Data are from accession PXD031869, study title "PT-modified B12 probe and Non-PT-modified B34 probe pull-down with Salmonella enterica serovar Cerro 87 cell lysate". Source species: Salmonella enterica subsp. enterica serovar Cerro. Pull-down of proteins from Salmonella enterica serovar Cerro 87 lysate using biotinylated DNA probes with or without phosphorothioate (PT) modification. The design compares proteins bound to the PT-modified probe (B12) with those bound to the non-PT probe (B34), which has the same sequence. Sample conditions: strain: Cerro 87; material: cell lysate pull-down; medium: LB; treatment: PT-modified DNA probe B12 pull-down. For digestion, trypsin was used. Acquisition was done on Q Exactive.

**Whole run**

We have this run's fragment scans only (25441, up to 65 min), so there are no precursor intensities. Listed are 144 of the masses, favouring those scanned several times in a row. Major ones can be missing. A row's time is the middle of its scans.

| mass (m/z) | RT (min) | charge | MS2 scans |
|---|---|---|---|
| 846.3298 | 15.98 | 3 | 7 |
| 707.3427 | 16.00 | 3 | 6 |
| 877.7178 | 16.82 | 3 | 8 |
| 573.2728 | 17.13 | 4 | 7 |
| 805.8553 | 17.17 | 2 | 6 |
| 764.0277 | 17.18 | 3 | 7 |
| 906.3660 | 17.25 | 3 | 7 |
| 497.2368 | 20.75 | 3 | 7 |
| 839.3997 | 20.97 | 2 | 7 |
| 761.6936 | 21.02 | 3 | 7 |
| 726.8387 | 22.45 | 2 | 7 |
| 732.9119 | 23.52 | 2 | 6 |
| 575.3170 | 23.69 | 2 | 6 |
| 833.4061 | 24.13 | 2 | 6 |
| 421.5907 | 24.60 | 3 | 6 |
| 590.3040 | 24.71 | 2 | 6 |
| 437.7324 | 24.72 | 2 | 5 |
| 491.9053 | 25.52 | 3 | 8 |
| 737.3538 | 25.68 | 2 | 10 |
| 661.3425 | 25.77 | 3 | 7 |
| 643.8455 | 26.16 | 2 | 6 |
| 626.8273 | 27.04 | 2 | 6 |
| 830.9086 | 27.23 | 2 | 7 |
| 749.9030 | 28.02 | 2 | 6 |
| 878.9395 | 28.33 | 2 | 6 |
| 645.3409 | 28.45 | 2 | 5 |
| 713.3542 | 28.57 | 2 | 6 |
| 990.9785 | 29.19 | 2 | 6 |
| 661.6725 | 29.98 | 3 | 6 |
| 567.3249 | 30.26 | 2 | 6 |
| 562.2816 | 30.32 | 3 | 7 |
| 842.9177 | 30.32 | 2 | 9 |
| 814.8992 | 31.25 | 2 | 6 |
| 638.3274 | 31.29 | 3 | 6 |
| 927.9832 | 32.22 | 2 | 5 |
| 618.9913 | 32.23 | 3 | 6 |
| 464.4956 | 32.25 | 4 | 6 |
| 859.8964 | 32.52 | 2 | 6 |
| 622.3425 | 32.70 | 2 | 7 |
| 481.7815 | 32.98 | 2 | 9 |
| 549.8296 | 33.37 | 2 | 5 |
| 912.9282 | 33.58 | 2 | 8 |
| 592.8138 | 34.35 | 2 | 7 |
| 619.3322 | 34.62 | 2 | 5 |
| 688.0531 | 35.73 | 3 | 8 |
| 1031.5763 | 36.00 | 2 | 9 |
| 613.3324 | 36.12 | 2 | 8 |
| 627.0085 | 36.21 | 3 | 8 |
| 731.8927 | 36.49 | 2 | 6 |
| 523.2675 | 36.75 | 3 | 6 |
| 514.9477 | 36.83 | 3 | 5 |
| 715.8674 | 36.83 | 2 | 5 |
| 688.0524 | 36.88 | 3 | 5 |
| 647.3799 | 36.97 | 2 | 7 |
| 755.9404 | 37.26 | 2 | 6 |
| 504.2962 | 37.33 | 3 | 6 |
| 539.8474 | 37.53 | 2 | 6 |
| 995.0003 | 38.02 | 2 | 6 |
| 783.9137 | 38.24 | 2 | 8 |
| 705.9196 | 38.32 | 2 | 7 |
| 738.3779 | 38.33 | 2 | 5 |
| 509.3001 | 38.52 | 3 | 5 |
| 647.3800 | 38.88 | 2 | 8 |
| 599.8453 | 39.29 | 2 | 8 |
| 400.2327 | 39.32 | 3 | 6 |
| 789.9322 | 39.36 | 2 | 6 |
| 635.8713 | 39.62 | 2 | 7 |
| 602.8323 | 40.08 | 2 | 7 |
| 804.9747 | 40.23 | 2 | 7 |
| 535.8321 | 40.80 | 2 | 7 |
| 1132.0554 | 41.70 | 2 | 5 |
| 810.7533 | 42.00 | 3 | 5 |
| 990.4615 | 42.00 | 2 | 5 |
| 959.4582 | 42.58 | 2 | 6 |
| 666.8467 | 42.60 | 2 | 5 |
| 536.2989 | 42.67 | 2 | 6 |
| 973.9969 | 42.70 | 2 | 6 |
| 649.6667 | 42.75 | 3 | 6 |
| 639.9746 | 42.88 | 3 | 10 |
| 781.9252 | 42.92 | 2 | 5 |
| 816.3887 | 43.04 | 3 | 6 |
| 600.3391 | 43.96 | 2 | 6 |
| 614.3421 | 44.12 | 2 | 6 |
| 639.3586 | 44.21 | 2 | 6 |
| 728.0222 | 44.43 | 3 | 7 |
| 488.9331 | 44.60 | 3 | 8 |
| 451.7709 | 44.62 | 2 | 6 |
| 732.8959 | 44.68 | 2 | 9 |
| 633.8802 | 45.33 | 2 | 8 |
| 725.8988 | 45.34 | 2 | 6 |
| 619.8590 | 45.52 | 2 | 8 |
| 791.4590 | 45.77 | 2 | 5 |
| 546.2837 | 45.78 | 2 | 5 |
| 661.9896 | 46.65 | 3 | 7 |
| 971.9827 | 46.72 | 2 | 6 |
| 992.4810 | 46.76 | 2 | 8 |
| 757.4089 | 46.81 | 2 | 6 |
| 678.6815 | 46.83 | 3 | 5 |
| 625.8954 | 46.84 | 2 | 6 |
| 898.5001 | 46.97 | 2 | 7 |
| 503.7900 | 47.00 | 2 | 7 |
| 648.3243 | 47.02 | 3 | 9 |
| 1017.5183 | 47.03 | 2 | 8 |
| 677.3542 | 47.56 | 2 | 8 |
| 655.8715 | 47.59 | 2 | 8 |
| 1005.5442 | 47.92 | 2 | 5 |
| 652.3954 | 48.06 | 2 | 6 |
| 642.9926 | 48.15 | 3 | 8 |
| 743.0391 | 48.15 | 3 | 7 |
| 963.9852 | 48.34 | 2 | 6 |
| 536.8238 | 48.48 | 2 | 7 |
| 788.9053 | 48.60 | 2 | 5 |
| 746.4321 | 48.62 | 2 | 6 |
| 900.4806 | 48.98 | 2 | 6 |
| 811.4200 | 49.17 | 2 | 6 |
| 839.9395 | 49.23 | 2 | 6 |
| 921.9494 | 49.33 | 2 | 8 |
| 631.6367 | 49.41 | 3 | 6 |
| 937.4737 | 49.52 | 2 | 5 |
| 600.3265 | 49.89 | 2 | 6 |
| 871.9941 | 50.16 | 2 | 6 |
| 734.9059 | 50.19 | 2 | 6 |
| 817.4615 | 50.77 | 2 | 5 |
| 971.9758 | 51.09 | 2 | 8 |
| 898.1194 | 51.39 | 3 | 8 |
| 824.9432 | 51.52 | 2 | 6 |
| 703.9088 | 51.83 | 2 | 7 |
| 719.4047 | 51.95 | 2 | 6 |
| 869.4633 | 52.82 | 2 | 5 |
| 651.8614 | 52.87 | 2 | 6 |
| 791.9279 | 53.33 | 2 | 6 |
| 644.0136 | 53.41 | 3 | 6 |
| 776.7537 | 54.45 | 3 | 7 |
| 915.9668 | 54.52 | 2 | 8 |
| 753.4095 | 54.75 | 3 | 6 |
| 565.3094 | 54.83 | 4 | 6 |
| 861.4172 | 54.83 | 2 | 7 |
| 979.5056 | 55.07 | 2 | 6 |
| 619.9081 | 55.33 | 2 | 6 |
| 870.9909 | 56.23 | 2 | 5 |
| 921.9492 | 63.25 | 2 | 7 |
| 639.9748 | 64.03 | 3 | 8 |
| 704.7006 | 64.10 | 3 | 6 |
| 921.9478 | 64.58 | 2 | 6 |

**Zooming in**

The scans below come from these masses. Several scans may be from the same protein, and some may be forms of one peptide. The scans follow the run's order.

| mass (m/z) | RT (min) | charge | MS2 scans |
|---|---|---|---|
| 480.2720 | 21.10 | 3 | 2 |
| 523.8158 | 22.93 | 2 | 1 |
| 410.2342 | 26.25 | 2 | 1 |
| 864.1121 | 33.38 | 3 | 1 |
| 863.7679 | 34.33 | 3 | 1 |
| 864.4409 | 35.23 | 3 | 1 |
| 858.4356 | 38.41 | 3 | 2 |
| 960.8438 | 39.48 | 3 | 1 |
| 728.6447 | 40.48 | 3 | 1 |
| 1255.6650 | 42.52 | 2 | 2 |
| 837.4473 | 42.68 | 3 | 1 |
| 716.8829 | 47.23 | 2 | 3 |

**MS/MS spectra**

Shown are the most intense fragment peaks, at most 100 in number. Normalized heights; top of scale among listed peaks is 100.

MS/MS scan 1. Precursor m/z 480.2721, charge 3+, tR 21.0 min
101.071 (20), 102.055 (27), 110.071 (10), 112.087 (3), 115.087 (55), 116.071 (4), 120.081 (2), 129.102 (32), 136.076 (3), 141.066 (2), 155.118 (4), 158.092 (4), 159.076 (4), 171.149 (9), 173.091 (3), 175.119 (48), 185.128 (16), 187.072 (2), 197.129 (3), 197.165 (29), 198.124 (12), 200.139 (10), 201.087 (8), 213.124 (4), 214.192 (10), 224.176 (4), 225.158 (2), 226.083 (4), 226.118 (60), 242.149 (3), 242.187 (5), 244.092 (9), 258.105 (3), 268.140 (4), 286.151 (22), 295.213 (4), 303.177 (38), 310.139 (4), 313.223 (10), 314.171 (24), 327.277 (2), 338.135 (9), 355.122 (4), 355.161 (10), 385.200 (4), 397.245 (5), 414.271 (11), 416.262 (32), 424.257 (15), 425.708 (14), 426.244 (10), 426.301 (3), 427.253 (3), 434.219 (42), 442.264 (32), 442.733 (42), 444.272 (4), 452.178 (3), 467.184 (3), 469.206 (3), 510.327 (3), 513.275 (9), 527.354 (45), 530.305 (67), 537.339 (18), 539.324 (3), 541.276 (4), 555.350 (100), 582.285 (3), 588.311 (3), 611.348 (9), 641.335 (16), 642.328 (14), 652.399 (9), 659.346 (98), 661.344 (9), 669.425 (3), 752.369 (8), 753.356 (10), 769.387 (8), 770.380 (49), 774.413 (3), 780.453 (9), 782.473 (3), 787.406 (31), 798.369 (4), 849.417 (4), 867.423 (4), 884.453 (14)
Peak labels: y1+ +R = 175.119; y2+ +Q = 303.177; y3+ +I = 416.262; y4+ +N = 530.305; y5+ +E = 659.346; y6+ +Q = 787.406; y7+ +P = 884.453; y7++ = 442.733; b2+ +KL = 242.187; b3+ +A = 313.223; b4+ +E = 442.264; b5+ +I = 555.350; b6+ +P = 652.399; b7+ +Q = 780.453; y1-NH3+ = 158.092; y2-NH3+ = 286.151; y4-NH3+ = 513.275; y5-H2O+ = 641.335; y5-NH3+ = 642.328; y6-H2O+ = 769.387; y6-NH3+ = 770.380; y6-H2O++ = 385.200; y7-NH3+ = 867.423; y7-NH3++ = 434.219; b2-H2O+ = 224.176; b2-NH3+ = 225.158; b3-H2O+ = 295.213; b4-H2O+ = 424.257; b4-NH3++ = 213.124; b5-H2O+ = 537.339; a2+ = 214.192; a4+ = 414.271; a5+ = 527.354; int AE-CO = 173.091; int LA = 185.128; int PQ-CO = 198.124; int AE = 201.087; int EN-H2O = 226.083; int PQ = 226.118; int IQ = 242.149; int EN = 244.092; int LAE = 314.171; int PQE = 355.161; int LAEI = 427.253; int PQEN = 469.206; int PQENI = 582.285; Q immonium = 101.071; E immonium = 102.055; R-NH3 immonium = 112.087
Candidate peptides:
#1 KLAEIPQENIQR (0.99)

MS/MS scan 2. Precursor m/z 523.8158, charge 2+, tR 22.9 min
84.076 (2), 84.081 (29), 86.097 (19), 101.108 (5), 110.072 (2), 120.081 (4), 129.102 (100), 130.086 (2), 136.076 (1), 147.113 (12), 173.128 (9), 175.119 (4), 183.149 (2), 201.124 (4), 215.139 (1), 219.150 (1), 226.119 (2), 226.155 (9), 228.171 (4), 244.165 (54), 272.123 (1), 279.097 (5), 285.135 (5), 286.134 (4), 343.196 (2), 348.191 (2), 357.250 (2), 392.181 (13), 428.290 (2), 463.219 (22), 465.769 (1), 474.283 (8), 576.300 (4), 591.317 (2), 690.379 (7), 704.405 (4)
Peak labels: y1+ +K = 147.113; y2+ +P = 244.165; y3+ +I = 357.250; y4+ +A = 428.290; y8++ = 474.283; b2+ +VK = 228.171; b3+ +D = 343.196; b6+ +YIA = 690.379; y1-H2O+ = 129.102; y1-NH3+ = 130.086; y2-H2O+ = 226.155; y8-NH3++ = 465.769; int YIA = 348.191; int DYI = 392.181; int DYIA = 463.219; K-NH3 immonium = 84.081; L/I immonium = 86.097; K immonium = 101.108; Y immonium = 136.076
Candidate peptides:
#1 VKDYIAIPK (0.99)

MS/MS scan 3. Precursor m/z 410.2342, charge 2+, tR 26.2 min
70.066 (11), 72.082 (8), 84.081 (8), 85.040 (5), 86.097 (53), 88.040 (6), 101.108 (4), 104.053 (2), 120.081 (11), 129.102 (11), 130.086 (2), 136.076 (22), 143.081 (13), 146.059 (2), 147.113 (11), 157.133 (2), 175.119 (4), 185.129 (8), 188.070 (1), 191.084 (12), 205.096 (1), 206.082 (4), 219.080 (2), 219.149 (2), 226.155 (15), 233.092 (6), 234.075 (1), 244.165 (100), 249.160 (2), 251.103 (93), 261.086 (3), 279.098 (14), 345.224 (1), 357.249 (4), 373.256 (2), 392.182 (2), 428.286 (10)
Against scan 2, this peptide measures about 227.16 Da lighter. Shared peaks include scan 2's y1+, y2+, y3+ and y4+.
Peak labels: y1+ +K = 147.113; y2+ +P = 244.165; y3+ +I = 357.249; y4+ +A = 428.286; b2+ +DY = 279.098; b3+ +I = 392.182; y1-H2O+ = 129.102; y1-NH3+ = 130.086; y2-H2O+ = 226.155; b2-H2O+ = 261.086; a1+ = 88.040; a2+ = 251.103; int IA-CO = 157.133; int IA = 185.129; P immonium = 70.066; K-NH3 immonium = 84.081; L/I immonium = 86.097; K immonium = 101.108; Y immonium = 136.076
Candidate peptides:
#1 DYIAIPK (0.99)

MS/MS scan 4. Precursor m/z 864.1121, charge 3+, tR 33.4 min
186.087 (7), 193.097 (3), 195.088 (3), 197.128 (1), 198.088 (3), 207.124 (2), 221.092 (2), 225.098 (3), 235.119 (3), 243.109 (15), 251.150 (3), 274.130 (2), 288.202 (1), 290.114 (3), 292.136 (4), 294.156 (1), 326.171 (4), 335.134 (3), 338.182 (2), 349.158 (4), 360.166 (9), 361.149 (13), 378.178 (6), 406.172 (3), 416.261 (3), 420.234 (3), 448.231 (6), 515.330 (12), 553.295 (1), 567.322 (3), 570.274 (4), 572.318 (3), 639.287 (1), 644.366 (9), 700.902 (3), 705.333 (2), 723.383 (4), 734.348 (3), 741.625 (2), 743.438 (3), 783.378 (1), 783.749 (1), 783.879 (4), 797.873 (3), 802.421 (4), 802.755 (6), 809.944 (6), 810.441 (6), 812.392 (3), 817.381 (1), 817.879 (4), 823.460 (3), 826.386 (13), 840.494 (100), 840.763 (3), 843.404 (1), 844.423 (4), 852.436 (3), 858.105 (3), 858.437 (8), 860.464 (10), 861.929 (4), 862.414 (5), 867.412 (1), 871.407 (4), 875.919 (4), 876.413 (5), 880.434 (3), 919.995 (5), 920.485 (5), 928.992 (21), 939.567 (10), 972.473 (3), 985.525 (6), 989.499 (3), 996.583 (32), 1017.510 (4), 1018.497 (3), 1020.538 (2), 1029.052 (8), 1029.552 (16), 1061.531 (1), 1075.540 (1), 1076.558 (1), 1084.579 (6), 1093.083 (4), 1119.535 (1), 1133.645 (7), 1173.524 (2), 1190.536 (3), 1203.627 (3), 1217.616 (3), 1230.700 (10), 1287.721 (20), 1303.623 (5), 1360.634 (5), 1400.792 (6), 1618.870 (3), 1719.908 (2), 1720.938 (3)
Peak labels: y2+ +IR = 288.202; y3+ +Q = 416.261; y4+ +V = 515.330; y5+ +E = 644.366; y6+ +V = 743.438; y7+ +P = 840.494; y8+ +V = 939.567; y9+ +G = 996.583; y10+ +H = 1133.645; y10++ = 567.322; y11+ +P = 1230.700; y12+ +G = 1287.721; y13+ +I = 1400.792; y13++ = 700.902; y15+ +SM = 1618.870; y15++ = 809.944; y16+ +T = 1719.908; y16++ = 860.464; y17++ +H = 928.992; y18++ +L = 985.525; y19++ +S = 1029.052; y20++ +Q = 1093.083; y22+++ +GY = 802.421; b2+ +AN = 186.087; b3+ +G = 243.109; b4+ +Y = 406.172; b7+ +QSL = 734.348; b8+ +H = 871.407; b11+ +TSM = 1190.536; b12+ +I = 1303.623; b13+ +G = 1360.634; b15++ +PH = 797.873; b16++ +G = 826.386; b17++ +V = 875.919; y7-NH3+ = 823.460; y17-H2O++ = 919.995; y17-NH3++ = 920.485; y19-NH3++ = 1020.538; y20-NH3++ = 1084.579; b3-H2O+ = 225.098; b16-H2O++ = 817.381; b16-NH3++ = 817.879; b17-NH3++ = 867.412; a4+ = 378.178; parent-H2O+++ = 858.105; parent-NH3+++ = 858.437; int GY-CO = 193.097; int HG = 195.088; int VP = 197.128; int PH-CO = 207.124; int GY = 221.092; int PH = 235.119; int LH = 251.150; int HGV = 294.156; int PVE = 326.171; int NGY = 335.134; int SLH = 338.182; int PVEVQ = 553.295; y22+++ M+1 = 802.755; y15++ M+1 = 810.441; b17++ M+1 = 876.413; y19++ M+1 = 1029.552
Candidate peptides:
#1 ANGYQSLHTSMIGPHGVPVEVQIR (0.99)

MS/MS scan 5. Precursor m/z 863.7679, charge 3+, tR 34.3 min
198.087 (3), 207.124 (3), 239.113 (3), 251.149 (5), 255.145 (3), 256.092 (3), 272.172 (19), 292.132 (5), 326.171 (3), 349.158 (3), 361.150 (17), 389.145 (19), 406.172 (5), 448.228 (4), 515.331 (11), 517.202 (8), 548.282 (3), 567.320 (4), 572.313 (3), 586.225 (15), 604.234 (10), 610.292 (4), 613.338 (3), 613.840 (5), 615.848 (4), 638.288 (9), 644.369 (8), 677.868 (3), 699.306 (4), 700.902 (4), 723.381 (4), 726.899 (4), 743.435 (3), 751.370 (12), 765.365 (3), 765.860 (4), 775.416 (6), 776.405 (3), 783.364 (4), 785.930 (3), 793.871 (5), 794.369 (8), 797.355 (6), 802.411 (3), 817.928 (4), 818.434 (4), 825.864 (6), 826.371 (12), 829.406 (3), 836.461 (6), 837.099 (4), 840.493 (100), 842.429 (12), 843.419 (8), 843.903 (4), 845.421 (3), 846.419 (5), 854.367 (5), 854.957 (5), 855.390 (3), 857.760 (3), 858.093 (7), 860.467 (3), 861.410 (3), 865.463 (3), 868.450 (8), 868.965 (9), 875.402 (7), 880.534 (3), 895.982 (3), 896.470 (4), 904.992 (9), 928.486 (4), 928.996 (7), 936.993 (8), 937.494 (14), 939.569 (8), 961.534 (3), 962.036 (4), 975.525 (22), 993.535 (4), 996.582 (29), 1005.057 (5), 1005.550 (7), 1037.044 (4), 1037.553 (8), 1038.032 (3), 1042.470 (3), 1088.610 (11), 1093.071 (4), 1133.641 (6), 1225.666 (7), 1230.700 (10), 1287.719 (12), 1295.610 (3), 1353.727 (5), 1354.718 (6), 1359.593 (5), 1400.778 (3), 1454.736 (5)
Peak labels: y4+ = 515.331; y5+ +E = 644.369; y6+ +V = 743.435; y7+ +P = 840.493; y8+ +V = 939.569; y9+ +G = 996.582; y10+ +H = 1133.641; y10++ = 567.320; y11+ +P = 1230.700; y11++ = 615.848; y12+ +G = 1287.719; y13+ +I = 1400.778; y13++ = 700.902; y15++ +SM(+15.99) = 817.928; y16++ +T = 868.450; y17++ +H = 936.993; y18++ +L = 993.535; y19++ +S = 1037.044; b4+ = 389.145; b5+ +Q = 517.202; b6+ +S = 604.234; b8+ +LH = 854.367; b10+ +TS = 1042.470; b13+ +M(+15.99)IG = 1359.593; b15++ +PH = 797.355; b16++ +G = 825.864; b17++ +V = 875.402; y16-CH4SO++ = 836.461; y17-CH4SO++ = 904.992; y17-NH3++ = 928.486; y18-CH4SO++ = 961.534; b6-H2O+ = 586.225; b7-H2O+ = 699.306; a3+ = 198.087; a4+ = 361.150; parent-CH4SO+++ = 842.429; parent-H2O+++ = 857.760; parent-NH3+++ = 858.093; int HT = 239.113; int LH = 251.149; int PVE = 326.171; int GPHG = 349.158; y15++ M+1 = 818.434; y17++ M+1 = 937.494; y18-CH4SO++ M+1 = 962.036; y19++ M+1 = 1037.553
Candidate peptides:
#1 AN(-17.03)GYQSLHTSM(+15.99)IGPHGVPVEVQIR (0.45)
#2 ANGYQ(-17.03)SLHTSM(+15.99)IGPHGVPVEVQIR (0.25)

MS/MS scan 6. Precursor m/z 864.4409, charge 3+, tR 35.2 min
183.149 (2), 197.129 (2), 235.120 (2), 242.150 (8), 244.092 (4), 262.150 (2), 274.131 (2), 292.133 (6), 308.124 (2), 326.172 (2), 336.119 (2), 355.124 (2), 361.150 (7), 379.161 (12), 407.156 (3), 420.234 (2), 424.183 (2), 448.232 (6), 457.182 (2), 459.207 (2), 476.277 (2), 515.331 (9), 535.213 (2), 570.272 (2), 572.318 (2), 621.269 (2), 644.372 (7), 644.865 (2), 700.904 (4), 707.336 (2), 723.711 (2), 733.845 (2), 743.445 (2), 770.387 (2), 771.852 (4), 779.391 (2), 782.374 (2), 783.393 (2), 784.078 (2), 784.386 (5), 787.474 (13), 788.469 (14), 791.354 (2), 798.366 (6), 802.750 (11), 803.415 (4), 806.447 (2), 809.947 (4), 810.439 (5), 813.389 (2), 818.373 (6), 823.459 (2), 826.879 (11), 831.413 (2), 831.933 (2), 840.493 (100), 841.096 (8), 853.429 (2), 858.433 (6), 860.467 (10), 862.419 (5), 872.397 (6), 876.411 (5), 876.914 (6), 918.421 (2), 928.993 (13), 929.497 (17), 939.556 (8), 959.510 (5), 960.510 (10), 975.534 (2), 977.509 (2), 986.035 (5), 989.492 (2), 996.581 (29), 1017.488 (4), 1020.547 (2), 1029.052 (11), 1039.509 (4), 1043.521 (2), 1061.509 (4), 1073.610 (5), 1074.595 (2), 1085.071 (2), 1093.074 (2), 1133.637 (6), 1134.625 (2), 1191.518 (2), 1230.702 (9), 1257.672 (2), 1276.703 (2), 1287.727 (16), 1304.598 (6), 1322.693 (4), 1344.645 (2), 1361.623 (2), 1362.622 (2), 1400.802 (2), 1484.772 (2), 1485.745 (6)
Against scan 4, the neutral mass is about 0.99 Da heavier. Shared peaks include scan 4's y12+, y13+, y13++, y15++, y16++, y17++, y19++ and y20++. Shifted by that mass: scan 4's b3+ to 244.092, b4+ to 407.156, b8+ to 872.397, b11+ to 1191.518, b12+ to 1304.598.
Peak labels: y4+ = 515.331; y5+ +E = 644.372; y6+ +V = 743.445; y7+ +P = 840.493; y8+ +V = 939.556; y9+ +G = 996.581; y10+ +H = 1133.637; y11+ +P = 1230.702; y12+ +G = 1287.727; y13+ +I = 1400.802; y13++ = 700.904; y15++ +SM = 809.947; y16++ +T = 860.467; y17++ +H = 928.993; y19++ +SL = 1029.052; y20++ +Q = 1093.074; b3+ +AN(+0.98)G = 244.092; b4+ +Y = 407.156; b5+ +Q = 535.213; b8+ +SLH = 872.397; b11+ +TSM = 1191.518; b12+ +I = 1304.598; b13+ +G = 1361.623; b15++ +PH = 798.366; b16++ +G = 826.879; b17++ +V = 876.411; y7-NH3+ = 823.459; y19-NH3++ = 1020.547; b16-NH3++ = 818.373; a4+ = 379.161; parent-H2O+++ = 858.433; int VP = 197.129; int PH = 235.120; int QI = 242.150; int PVE = 326.172; int N(+0.98)GY = 336.119; b17++ M+1 = 876.914; y17++ M+1 = 929.497; b13+ M+1 = 1362.622
Candidate peptides:
#1 AN(+0.98)GYQSLHTSMIGPHGVPVEVQIR (0.95)

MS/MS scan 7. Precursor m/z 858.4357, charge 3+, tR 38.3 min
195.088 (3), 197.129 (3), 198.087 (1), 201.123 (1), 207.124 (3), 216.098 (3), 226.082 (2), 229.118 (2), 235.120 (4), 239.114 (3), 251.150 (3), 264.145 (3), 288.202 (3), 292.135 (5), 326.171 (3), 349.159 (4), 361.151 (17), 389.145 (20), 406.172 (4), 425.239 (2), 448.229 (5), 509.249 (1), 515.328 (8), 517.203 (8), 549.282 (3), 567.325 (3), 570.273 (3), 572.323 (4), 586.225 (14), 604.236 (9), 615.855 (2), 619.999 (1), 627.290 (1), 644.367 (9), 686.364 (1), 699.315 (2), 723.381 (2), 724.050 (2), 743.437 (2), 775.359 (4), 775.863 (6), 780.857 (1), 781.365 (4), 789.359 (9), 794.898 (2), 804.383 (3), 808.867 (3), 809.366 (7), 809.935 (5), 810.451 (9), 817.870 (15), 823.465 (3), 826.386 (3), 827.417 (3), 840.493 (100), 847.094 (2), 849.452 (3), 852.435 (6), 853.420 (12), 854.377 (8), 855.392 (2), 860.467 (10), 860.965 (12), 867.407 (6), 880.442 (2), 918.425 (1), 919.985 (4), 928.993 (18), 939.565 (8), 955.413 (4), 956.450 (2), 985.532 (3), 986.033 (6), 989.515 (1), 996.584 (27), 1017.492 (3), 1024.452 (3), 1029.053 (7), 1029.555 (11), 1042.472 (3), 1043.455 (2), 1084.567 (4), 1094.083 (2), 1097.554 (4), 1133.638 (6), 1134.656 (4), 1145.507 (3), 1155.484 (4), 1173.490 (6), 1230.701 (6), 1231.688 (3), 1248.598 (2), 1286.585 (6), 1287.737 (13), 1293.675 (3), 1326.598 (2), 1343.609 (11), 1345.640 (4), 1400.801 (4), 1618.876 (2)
Against scan 4, the neutral mass is about 17.03 Da lighter. Shared peaks include scan 4's y12+, y13+, y15+, y15++, y16++, y17++, y18++ and y19++. Moved by the same mass, divided by the ion's charge: scan 4's b8+ to 854.377, b11+ to 1173.490, b12+ to 1286.585, b13+ to 1343.609, b15++ to 789.359.
Peak labels: y2+ +IR = 288.202; y4+ +VQ = 515.328; y5+ +E = 644.367; y6+ +V = 743.437; y7+ +P = 840.493; y8+ +V = 939.565; y9+ +G = 996.584; y10+ +H = 1133.638; y10++ = 567.325; y11+ +P = 1230.701; y11++ = 615.855; y12+ +G = 1287.737; y13+ +I = 1400.801; y15+ +SM = 1618.876; y15++ = 809.935; y16++ +T = 860.467; y17++ +H = 928.993; y18++ +L = 985.532; y19++ +S = 1029.053; y20++ +Q(-17.03) = 1084.567; b4+ = 406.172; b5+ +Q(-17.03) = 517.203; b6+ +S = 604.236; b8+ +LH = 854.377; b9+ +T = 955.413; b10+ +S = 1042.472; b11+ +M = 1173.490; b12+ +I = 1286.585; b13+ +G = 1343.609; b15++ +PH = 789.359; b16++ +G = 817.870; b17++ +V = 867.407; y7-NH3+ = 823.465; y17-H2O++ = 919.985; b3-NH3+ = 226.082; b4-NH3+ = 389.145; b6-H2O+ = 586.225; b7-H2O+ = 699.315; b10-H2O+ = 1024.452; b11-H2O+ = 1155.484; b13-NH3+ = 1326.598; b15-NH3++ = 780.857; b16-H2O++ = 808.867; b16-NH3++ = 809.366; b19-H2O++ = 956.450; a8+ = 826.386; a11+ = 1145.507; parent-H2O+++ = 852.435; int HG = 195.088; int VP = 197.129; int SL = 201.123; int PH-CO = 207.124; int VE = 229.118; int PH = 235.120; int HT = 239.114; int LH = 251.150; int PVE = 326.171; int GPHG = 349.159; int VPVE = 425.239; y16++ M+1 = 860.965; y18++ M+1 = 986.033; y19++ M+1 = 1029.555
Candidate peptides:
#1 ANGYQ(-17.03)SLHTSMIGPHGVPVEVQIR (0.50)
#2 AN(-17.03)GYQSLHTSMIGPHGVPVEVQIR (0.20)

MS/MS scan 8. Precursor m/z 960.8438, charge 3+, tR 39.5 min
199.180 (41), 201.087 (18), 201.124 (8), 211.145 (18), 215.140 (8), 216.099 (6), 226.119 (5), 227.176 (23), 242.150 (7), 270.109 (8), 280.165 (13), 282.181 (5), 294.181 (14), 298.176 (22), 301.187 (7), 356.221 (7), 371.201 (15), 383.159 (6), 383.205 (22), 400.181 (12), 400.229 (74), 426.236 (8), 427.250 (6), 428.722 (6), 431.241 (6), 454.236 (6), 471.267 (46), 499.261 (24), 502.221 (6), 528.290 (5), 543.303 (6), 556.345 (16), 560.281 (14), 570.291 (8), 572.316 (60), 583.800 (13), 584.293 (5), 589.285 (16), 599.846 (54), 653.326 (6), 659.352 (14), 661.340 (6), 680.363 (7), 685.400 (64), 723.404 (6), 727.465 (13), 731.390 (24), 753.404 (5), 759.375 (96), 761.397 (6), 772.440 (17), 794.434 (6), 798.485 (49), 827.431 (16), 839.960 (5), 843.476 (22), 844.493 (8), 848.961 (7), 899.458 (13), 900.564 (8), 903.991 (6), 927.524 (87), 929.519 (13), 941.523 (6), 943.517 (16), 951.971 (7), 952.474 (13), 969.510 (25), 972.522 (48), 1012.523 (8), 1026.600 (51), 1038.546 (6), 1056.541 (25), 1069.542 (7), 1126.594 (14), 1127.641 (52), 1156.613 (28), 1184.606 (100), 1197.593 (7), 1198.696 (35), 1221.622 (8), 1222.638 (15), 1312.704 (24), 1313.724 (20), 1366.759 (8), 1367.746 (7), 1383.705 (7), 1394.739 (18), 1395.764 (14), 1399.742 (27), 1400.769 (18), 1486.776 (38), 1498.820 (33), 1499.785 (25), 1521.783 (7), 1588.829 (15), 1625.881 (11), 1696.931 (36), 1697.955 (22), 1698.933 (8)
Peak labels: y4+ = 400.229; y5+ +A = 471.267; y6+ +T = 572.316; y7+ +I = 685.400; y8+ +I = 798.485; y9+ +E = 927.524; y10+ +V = 1026.600; y11+ +T = 1127.641; y13+ +GQ = 1312.704; y14+ +S = 1399.742; y15+ +S = 1486.776; y17+ +PL = 1696.931; y17++ = 848.961; b3+ +VDR = 371.201; b4+ +Q = 499.261; b6+ +PY = 759.375; b7++ +P = 428.722; b8+ +L = 969.510; b9+ +S = 1056.541; b10+ +Q = 1184.606; b12+ +PL = 1394.739; y4-NH3+ = 383.205; y5-NH3+ = 454.236; y17-H2O++ = 839.960; y18-H2O++ = 903.991; b8-NH3+ = 952.474; b9-H2O+ = 1038.546; b10-H2O++ = 583.800; b10-NH3++ = 584.293; a8+ = 941.523; a10+ = 1156.613; int II-CO = 199.180; int LS = 201.124; int PL = 211.145; int IT = 215.140; int SQ = 216.099; int QP = 226.119; int II = 227.176; int PLS-H2O = 280.165; int PLS = 298.176; int PLSQ = 426.236; int PLSSGQ = 570.291
Candidate peptides:
#1 VDRQPYPLSQPLSSGQTVEIITAPGAR (0.99)

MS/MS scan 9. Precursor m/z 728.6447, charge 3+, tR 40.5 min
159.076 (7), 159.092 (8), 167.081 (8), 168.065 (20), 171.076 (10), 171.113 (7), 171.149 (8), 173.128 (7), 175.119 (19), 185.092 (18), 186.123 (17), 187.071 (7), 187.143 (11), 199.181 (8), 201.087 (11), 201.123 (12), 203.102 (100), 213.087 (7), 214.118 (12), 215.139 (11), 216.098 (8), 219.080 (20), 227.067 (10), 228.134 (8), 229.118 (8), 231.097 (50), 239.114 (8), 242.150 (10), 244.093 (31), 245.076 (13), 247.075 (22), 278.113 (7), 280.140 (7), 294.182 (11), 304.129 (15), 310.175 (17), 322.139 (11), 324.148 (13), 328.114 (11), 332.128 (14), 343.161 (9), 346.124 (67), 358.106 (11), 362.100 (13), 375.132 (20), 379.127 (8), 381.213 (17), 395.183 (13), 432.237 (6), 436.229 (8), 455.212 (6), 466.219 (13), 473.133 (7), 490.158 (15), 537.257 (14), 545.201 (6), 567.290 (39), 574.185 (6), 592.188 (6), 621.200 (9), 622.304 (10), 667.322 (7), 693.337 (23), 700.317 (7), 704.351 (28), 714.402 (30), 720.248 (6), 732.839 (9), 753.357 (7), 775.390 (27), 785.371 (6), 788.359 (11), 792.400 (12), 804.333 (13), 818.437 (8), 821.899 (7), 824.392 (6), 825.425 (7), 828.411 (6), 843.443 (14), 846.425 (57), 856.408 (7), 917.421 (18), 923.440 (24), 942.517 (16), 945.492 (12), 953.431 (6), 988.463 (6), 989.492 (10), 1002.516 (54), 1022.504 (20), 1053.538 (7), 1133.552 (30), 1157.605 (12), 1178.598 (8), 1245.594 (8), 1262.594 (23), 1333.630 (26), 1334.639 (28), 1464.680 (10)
Peak labels: y2+ +YK = 310.175; y3+ +A = 381.213; y4+ +W = 567.290; y5+ +H = 704.351; y6+ +A = 775.390; y7+ +A = 846.425; y8+ +V = 945.492; y9+ +G = 1002.516; y10+ +M = 1133.552; y11+ +E = 1262.594; y12+ +A = 1333.630; y12++ = 667.322; y13+ +M = 1464.680; y13++ = 732.839; b2+ +TE = 231.097; b3+ +D = 346.124; b5+ +MD = 592.188; b6+ +Q = 720.248; y14-NH3++ = 788.359; b2-H2O+ = 213.087; b3-H2O+ = 328.114; b5-H2O+ = 574.185; a2+ = 203.102; int VA = 171.113; int AE = 201.087; int DQ-CO = 216.098; int DM-CO = 219.080; int ED-H2O = 227.067; int GVA = 228.134; int VAA = 242.150; int DQ = 244.093; int ED = 245.076; int DM = 247.075; int AAH = 280.140; int HW = 324.148; int MAE = 332.128; int DMD = 362.100; int MDQ = 375.132; int AHW = 395.183; int AAHW = 466.219; int DMDQ = 490.158; W immonium = 159.092; y12+ M+1 = 1334.639
Candidate peptides:
#1 TEDMDQMAEMGVAAHWAYK (0.99)

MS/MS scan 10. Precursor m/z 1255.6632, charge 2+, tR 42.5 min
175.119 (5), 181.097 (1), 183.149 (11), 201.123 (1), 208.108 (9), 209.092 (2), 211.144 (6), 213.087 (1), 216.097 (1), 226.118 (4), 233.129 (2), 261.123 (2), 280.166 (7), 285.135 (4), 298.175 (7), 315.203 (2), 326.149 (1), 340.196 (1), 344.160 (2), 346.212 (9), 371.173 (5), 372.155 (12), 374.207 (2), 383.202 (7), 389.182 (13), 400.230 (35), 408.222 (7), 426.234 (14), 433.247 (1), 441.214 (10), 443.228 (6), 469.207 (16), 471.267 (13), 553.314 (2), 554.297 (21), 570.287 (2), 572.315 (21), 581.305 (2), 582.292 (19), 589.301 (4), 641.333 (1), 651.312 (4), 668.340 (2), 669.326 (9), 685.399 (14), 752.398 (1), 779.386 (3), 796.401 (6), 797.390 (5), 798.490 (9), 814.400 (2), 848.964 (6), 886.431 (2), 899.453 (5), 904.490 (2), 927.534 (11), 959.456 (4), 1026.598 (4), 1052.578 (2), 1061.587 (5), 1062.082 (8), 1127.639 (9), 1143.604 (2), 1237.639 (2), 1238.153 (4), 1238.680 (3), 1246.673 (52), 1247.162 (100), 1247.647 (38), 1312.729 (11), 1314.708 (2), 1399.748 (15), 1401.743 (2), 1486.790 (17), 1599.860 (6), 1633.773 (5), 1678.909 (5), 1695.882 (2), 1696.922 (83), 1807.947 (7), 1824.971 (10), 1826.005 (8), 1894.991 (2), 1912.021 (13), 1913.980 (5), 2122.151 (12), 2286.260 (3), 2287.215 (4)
Compared with scan 8, the neutral mass is about 370.20 Da lighter. The peaks in common include that scan's y9+, y10+, y11+, y13+, y14+, y15+, y17+ and y17++. Shifted by that mass: that scan's b6+ to 389.182 (b3+ here), b10+ to 814.400 (b7+ here).
Peak labels: y1+ +R = 175.119; y4+ +PGA = 400.230; y5+ +A = 471.267; y6+ +T = 572.315; y7+ +I = 685.399; y8+ +I = 798.490; y9+ +E = 927.534; y10+ +V = 1026.598; y11+ +T = 1127.639; y13+ +GQ = 1312.729; y14+ +S = 1399.748; y15+ +S = 1486.790; y16+ +L = 1599.860; y17+ +P = 1696.922; y17++ = 848.964; y18+ +Q = 1824.971; y19+ +S = 1912.021; y21+ +PL = 2122.151; y21++ = 1061.587; b2+ +QP = 226.118; b3+ +Y = 389.182; b7+ = 814.400; y4-NH3+ = 383.202; y6-H2O+ = 554.297; y12-NH3+ = 1238.680; y17-H2O+ = 1678.909; y18-NH3++ = 904.490; y19-NH3+ = 1894.991; y21-H2O++ = 1052.578; b2-H2O+ = 208.108; b2-NH3+ = 209.092; b3-H2O+ = 371.173; b3-NH3+ = 372.155; b4-NH3+ = 469.207; b5-H2O+ = 581.305; b5-NH3+ = 582.292; b6-H2O+ = 668.340; b6-NH3+ = 669.326; b7-H2O+ = 796.401; b7-NH3+ = 797.390; b12-H2O+ = 1237.639; b17-H2O+ = 1807.947; parent-H2O++ = 1246.673; parent-NH3++ = 1247.162; int PL-CO = 183.149; int LS = 201.123; int PL = 211.144; int SQ = 216.097; int PY-CO = 233.129; int PY = 261.123; int PLS-H2O = 280.166; int PLS = 298.175; int YPL = 374.207; int PLSQ = 426.234; int PLSSGQ = 570.287; y21++ M+1 = 1062.082
Candidate peptides:
#1 QPYPLSQPLSSGQTVEIITAPGAR (0.99)

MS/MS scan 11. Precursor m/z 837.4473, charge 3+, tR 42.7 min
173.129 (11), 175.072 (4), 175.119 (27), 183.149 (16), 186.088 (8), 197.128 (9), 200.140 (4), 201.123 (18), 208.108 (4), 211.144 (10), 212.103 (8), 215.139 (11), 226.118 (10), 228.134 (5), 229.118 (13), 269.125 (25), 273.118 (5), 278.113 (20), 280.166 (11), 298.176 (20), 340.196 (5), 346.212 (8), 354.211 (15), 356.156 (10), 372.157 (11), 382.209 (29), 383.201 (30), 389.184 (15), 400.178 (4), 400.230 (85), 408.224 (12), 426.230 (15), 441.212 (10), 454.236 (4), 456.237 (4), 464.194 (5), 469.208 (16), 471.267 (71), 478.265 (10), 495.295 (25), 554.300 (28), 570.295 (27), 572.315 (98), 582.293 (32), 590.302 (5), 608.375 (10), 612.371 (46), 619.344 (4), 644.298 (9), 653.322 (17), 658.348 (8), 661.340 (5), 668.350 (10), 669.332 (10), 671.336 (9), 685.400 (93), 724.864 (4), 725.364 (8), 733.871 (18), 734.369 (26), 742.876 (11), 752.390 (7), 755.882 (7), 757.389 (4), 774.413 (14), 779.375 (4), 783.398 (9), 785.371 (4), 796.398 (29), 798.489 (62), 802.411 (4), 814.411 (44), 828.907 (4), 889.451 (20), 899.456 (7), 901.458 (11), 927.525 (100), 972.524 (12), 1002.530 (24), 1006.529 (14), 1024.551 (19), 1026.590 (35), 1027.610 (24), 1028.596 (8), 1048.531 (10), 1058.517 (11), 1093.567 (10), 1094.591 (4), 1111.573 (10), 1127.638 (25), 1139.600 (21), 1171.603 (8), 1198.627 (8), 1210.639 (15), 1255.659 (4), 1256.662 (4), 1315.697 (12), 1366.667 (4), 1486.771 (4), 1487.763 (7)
The same neutral mass as scan 10, in a different charge state and at about the same time. The peaks in common include that scan's y5+, y6+, y7+, y8+, y9+, y10+, y11+ and y15+.
Peak labels: y1+ +R = 175.119; y4+ +PGA = 400.230; y5+ +A = 471.267; y6+ +T = 572.315; y7+ +I = 685.400; y8+ +I = 798.489; y9+ +E = 927.525; y10+ +V = 1026.590; y11+ +T = 1127.638; y15+ = 1486.771; b2+ +QP = 226.118; b3+ +Y = 389.184; b7+ = 814.411; b9+ +PL = 1024.551; b10+ +S = 1111.573; b11+ +S = 1198.627; y4-NH3+ = 383.201; y5-NH3+ = 454.236; y6-H2O+ = 554.300; y12-H2O++ = 619.344; b2-H2O+ = 208.108; b3-NH3+ = 372.157; b4-NH3+ = 469.208; b5-NH3+ = 582.293; b6-H2O+ = 668.350; b6-NH3+ = 669.332; b7-H2O+ = 796.398; b9-H2O+ = 1006.529; b10-H2O+ = 1093.567; b13-NH3+ = 1366.667; parent++ = 1255.659; int LS-CO = 173.129; int SS = 175.072; int PL-CO = 183.149; int GQ = 186.088; int IT-H2O = 197.128; int LS = 201.123; int PL = 211.144; int IT = 215.139; int VE = 229.118; int SGQ = 273.118; int PLS-H2O = 280.166; int PLS = 298.176; y15+ M+1 = 1487.763
Candidate peptides:
#1 QPYPLSQPLSSGQTVEIITAPGAR (0.99)

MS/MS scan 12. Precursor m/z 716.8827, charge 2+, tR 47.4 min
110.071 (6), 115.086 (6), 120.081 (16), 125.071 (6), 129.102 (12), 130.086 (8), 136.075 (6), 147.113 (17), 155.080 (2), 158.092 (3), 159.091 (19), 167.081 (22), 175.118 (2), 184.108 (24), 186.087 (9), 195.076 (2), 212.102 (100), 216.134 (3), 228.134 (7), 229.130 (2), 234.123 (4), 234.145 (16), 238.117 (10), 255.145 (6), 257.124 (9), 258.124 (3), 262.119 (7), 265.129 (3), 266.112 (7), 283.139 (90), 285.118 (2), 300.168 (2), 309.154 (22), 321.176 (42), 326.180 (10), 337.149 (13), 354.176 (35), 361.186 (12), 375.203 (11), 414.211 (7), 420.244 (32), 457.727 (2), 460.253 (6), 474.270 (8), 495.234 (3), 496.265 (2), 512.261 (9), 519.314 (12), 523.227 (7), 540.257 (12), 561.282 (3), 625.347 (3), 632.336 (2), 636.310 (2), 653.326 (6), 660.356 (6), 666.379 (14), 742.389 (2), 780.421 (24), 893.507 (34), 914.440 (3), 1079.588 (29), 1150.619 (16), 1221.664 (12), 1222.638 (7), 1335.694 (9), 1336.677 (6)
Peak labels: y1+ +K = 147.113; y2+ +S = 234.145; y3+ +S = 321.176; y4+ +V = 420.244; y5+ +V = 519.314; y6+ +F = 666.379; y7+ +N = 780.421; y8+ +L = 893.507; y9+ +W = 1079.588; y10+ +A = 1150.619; y11+ +A = 1221.664; y12+ +N = 1335.694; b2+ +PN = 212.102; b3+ +A = 283.139; b4+ +A = 354.176; b5+ +W = 540.257; b8+ +LNF = 914.440; y1-H2O+ = 129.102; y1-NH3+ = 130.086; y2-H2O+ = 216.134; b2-NH3+ = 195.076; b3-H2O+ = 265.129; b3-NH3+ = 266.112; b4-NH3+ = 337.149; b5-NH3+ = 523.227; b6-NH3+ = 636.310; a2+ = 184.108; a3+ = 255.145; a4+ = 326.180; a5+ = 512.261; int NA-CO = 158.092; int NA = 186.087; int LN = 228.134; int NF-CO = 234.123; int NAA = 257.124; int AW = 258.124; int NF = 262.119; int WL = 300.168; int NFV = 361.186; int LNF = 375.203; int WLN = 414.211; int NFVV = 460.253; int LNFV = 474.270; int WLNF = 561.282; F immonium = 120.081; W immonium = 159.091
Candidate peptides:
#1 PNAAWLNFVVSSK (0.99)

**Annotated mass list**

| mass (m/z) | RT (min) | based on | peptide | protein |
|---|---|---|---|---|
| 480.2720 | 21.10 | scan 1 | KLAEIPQENIQR | spoT |
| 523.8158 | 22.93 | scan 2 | VKDYIAIPK | spoT |
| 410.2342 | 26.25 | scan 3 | DYIAIPK | spoT |
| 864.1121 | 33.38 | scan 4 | ANGYQSLHTSMIGPHGVPVEVQIR | spoT |
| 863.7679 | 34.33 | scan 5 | AN(-17.03)GYQSLHTSM(+15.99)IGPHGVPVEVQIR (only a guess) | spoT, if the peptide is right |
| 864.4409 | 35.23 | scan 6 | AN(+0.98)GYQSLHTSMIGPHGVPVEVQIR | spoT |
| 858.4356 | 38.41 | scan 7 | ANGYQ(-17.03)SLHTSMIGPHGVPVEVQIR (uncertain) | spoT, if the peptide is right |
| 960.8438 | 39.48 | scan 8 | VDRQPYPLSQPLSSGQTVEIITAPGAR | spoT |
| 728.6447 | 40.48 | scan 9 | TEDMDQMAEMGVAAHWAYK | spoT |
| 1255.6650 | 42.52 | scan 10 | QPYPLSQPLSSGQTVEIITAPGAR | spoT |
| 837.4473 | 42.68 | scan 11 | QPYPLSQPLSSGQTVEIITAPGAR | spoT |
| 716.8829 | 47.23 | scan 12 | PNAAWLNFVVSSK | spoT |

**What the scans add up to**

- Scans 1, 2, 3, 4, 6, 8, 9, 10, 11 and 12: 8 peptides of guanosine-3',5'-bis(diphosphate) 3'-diphosphatase (spoT, A0A2T9Q998). These scans cover residues 291-342, 426-465 and 499-510 of its 703 residues. Scans 5 and 7 may belong here too.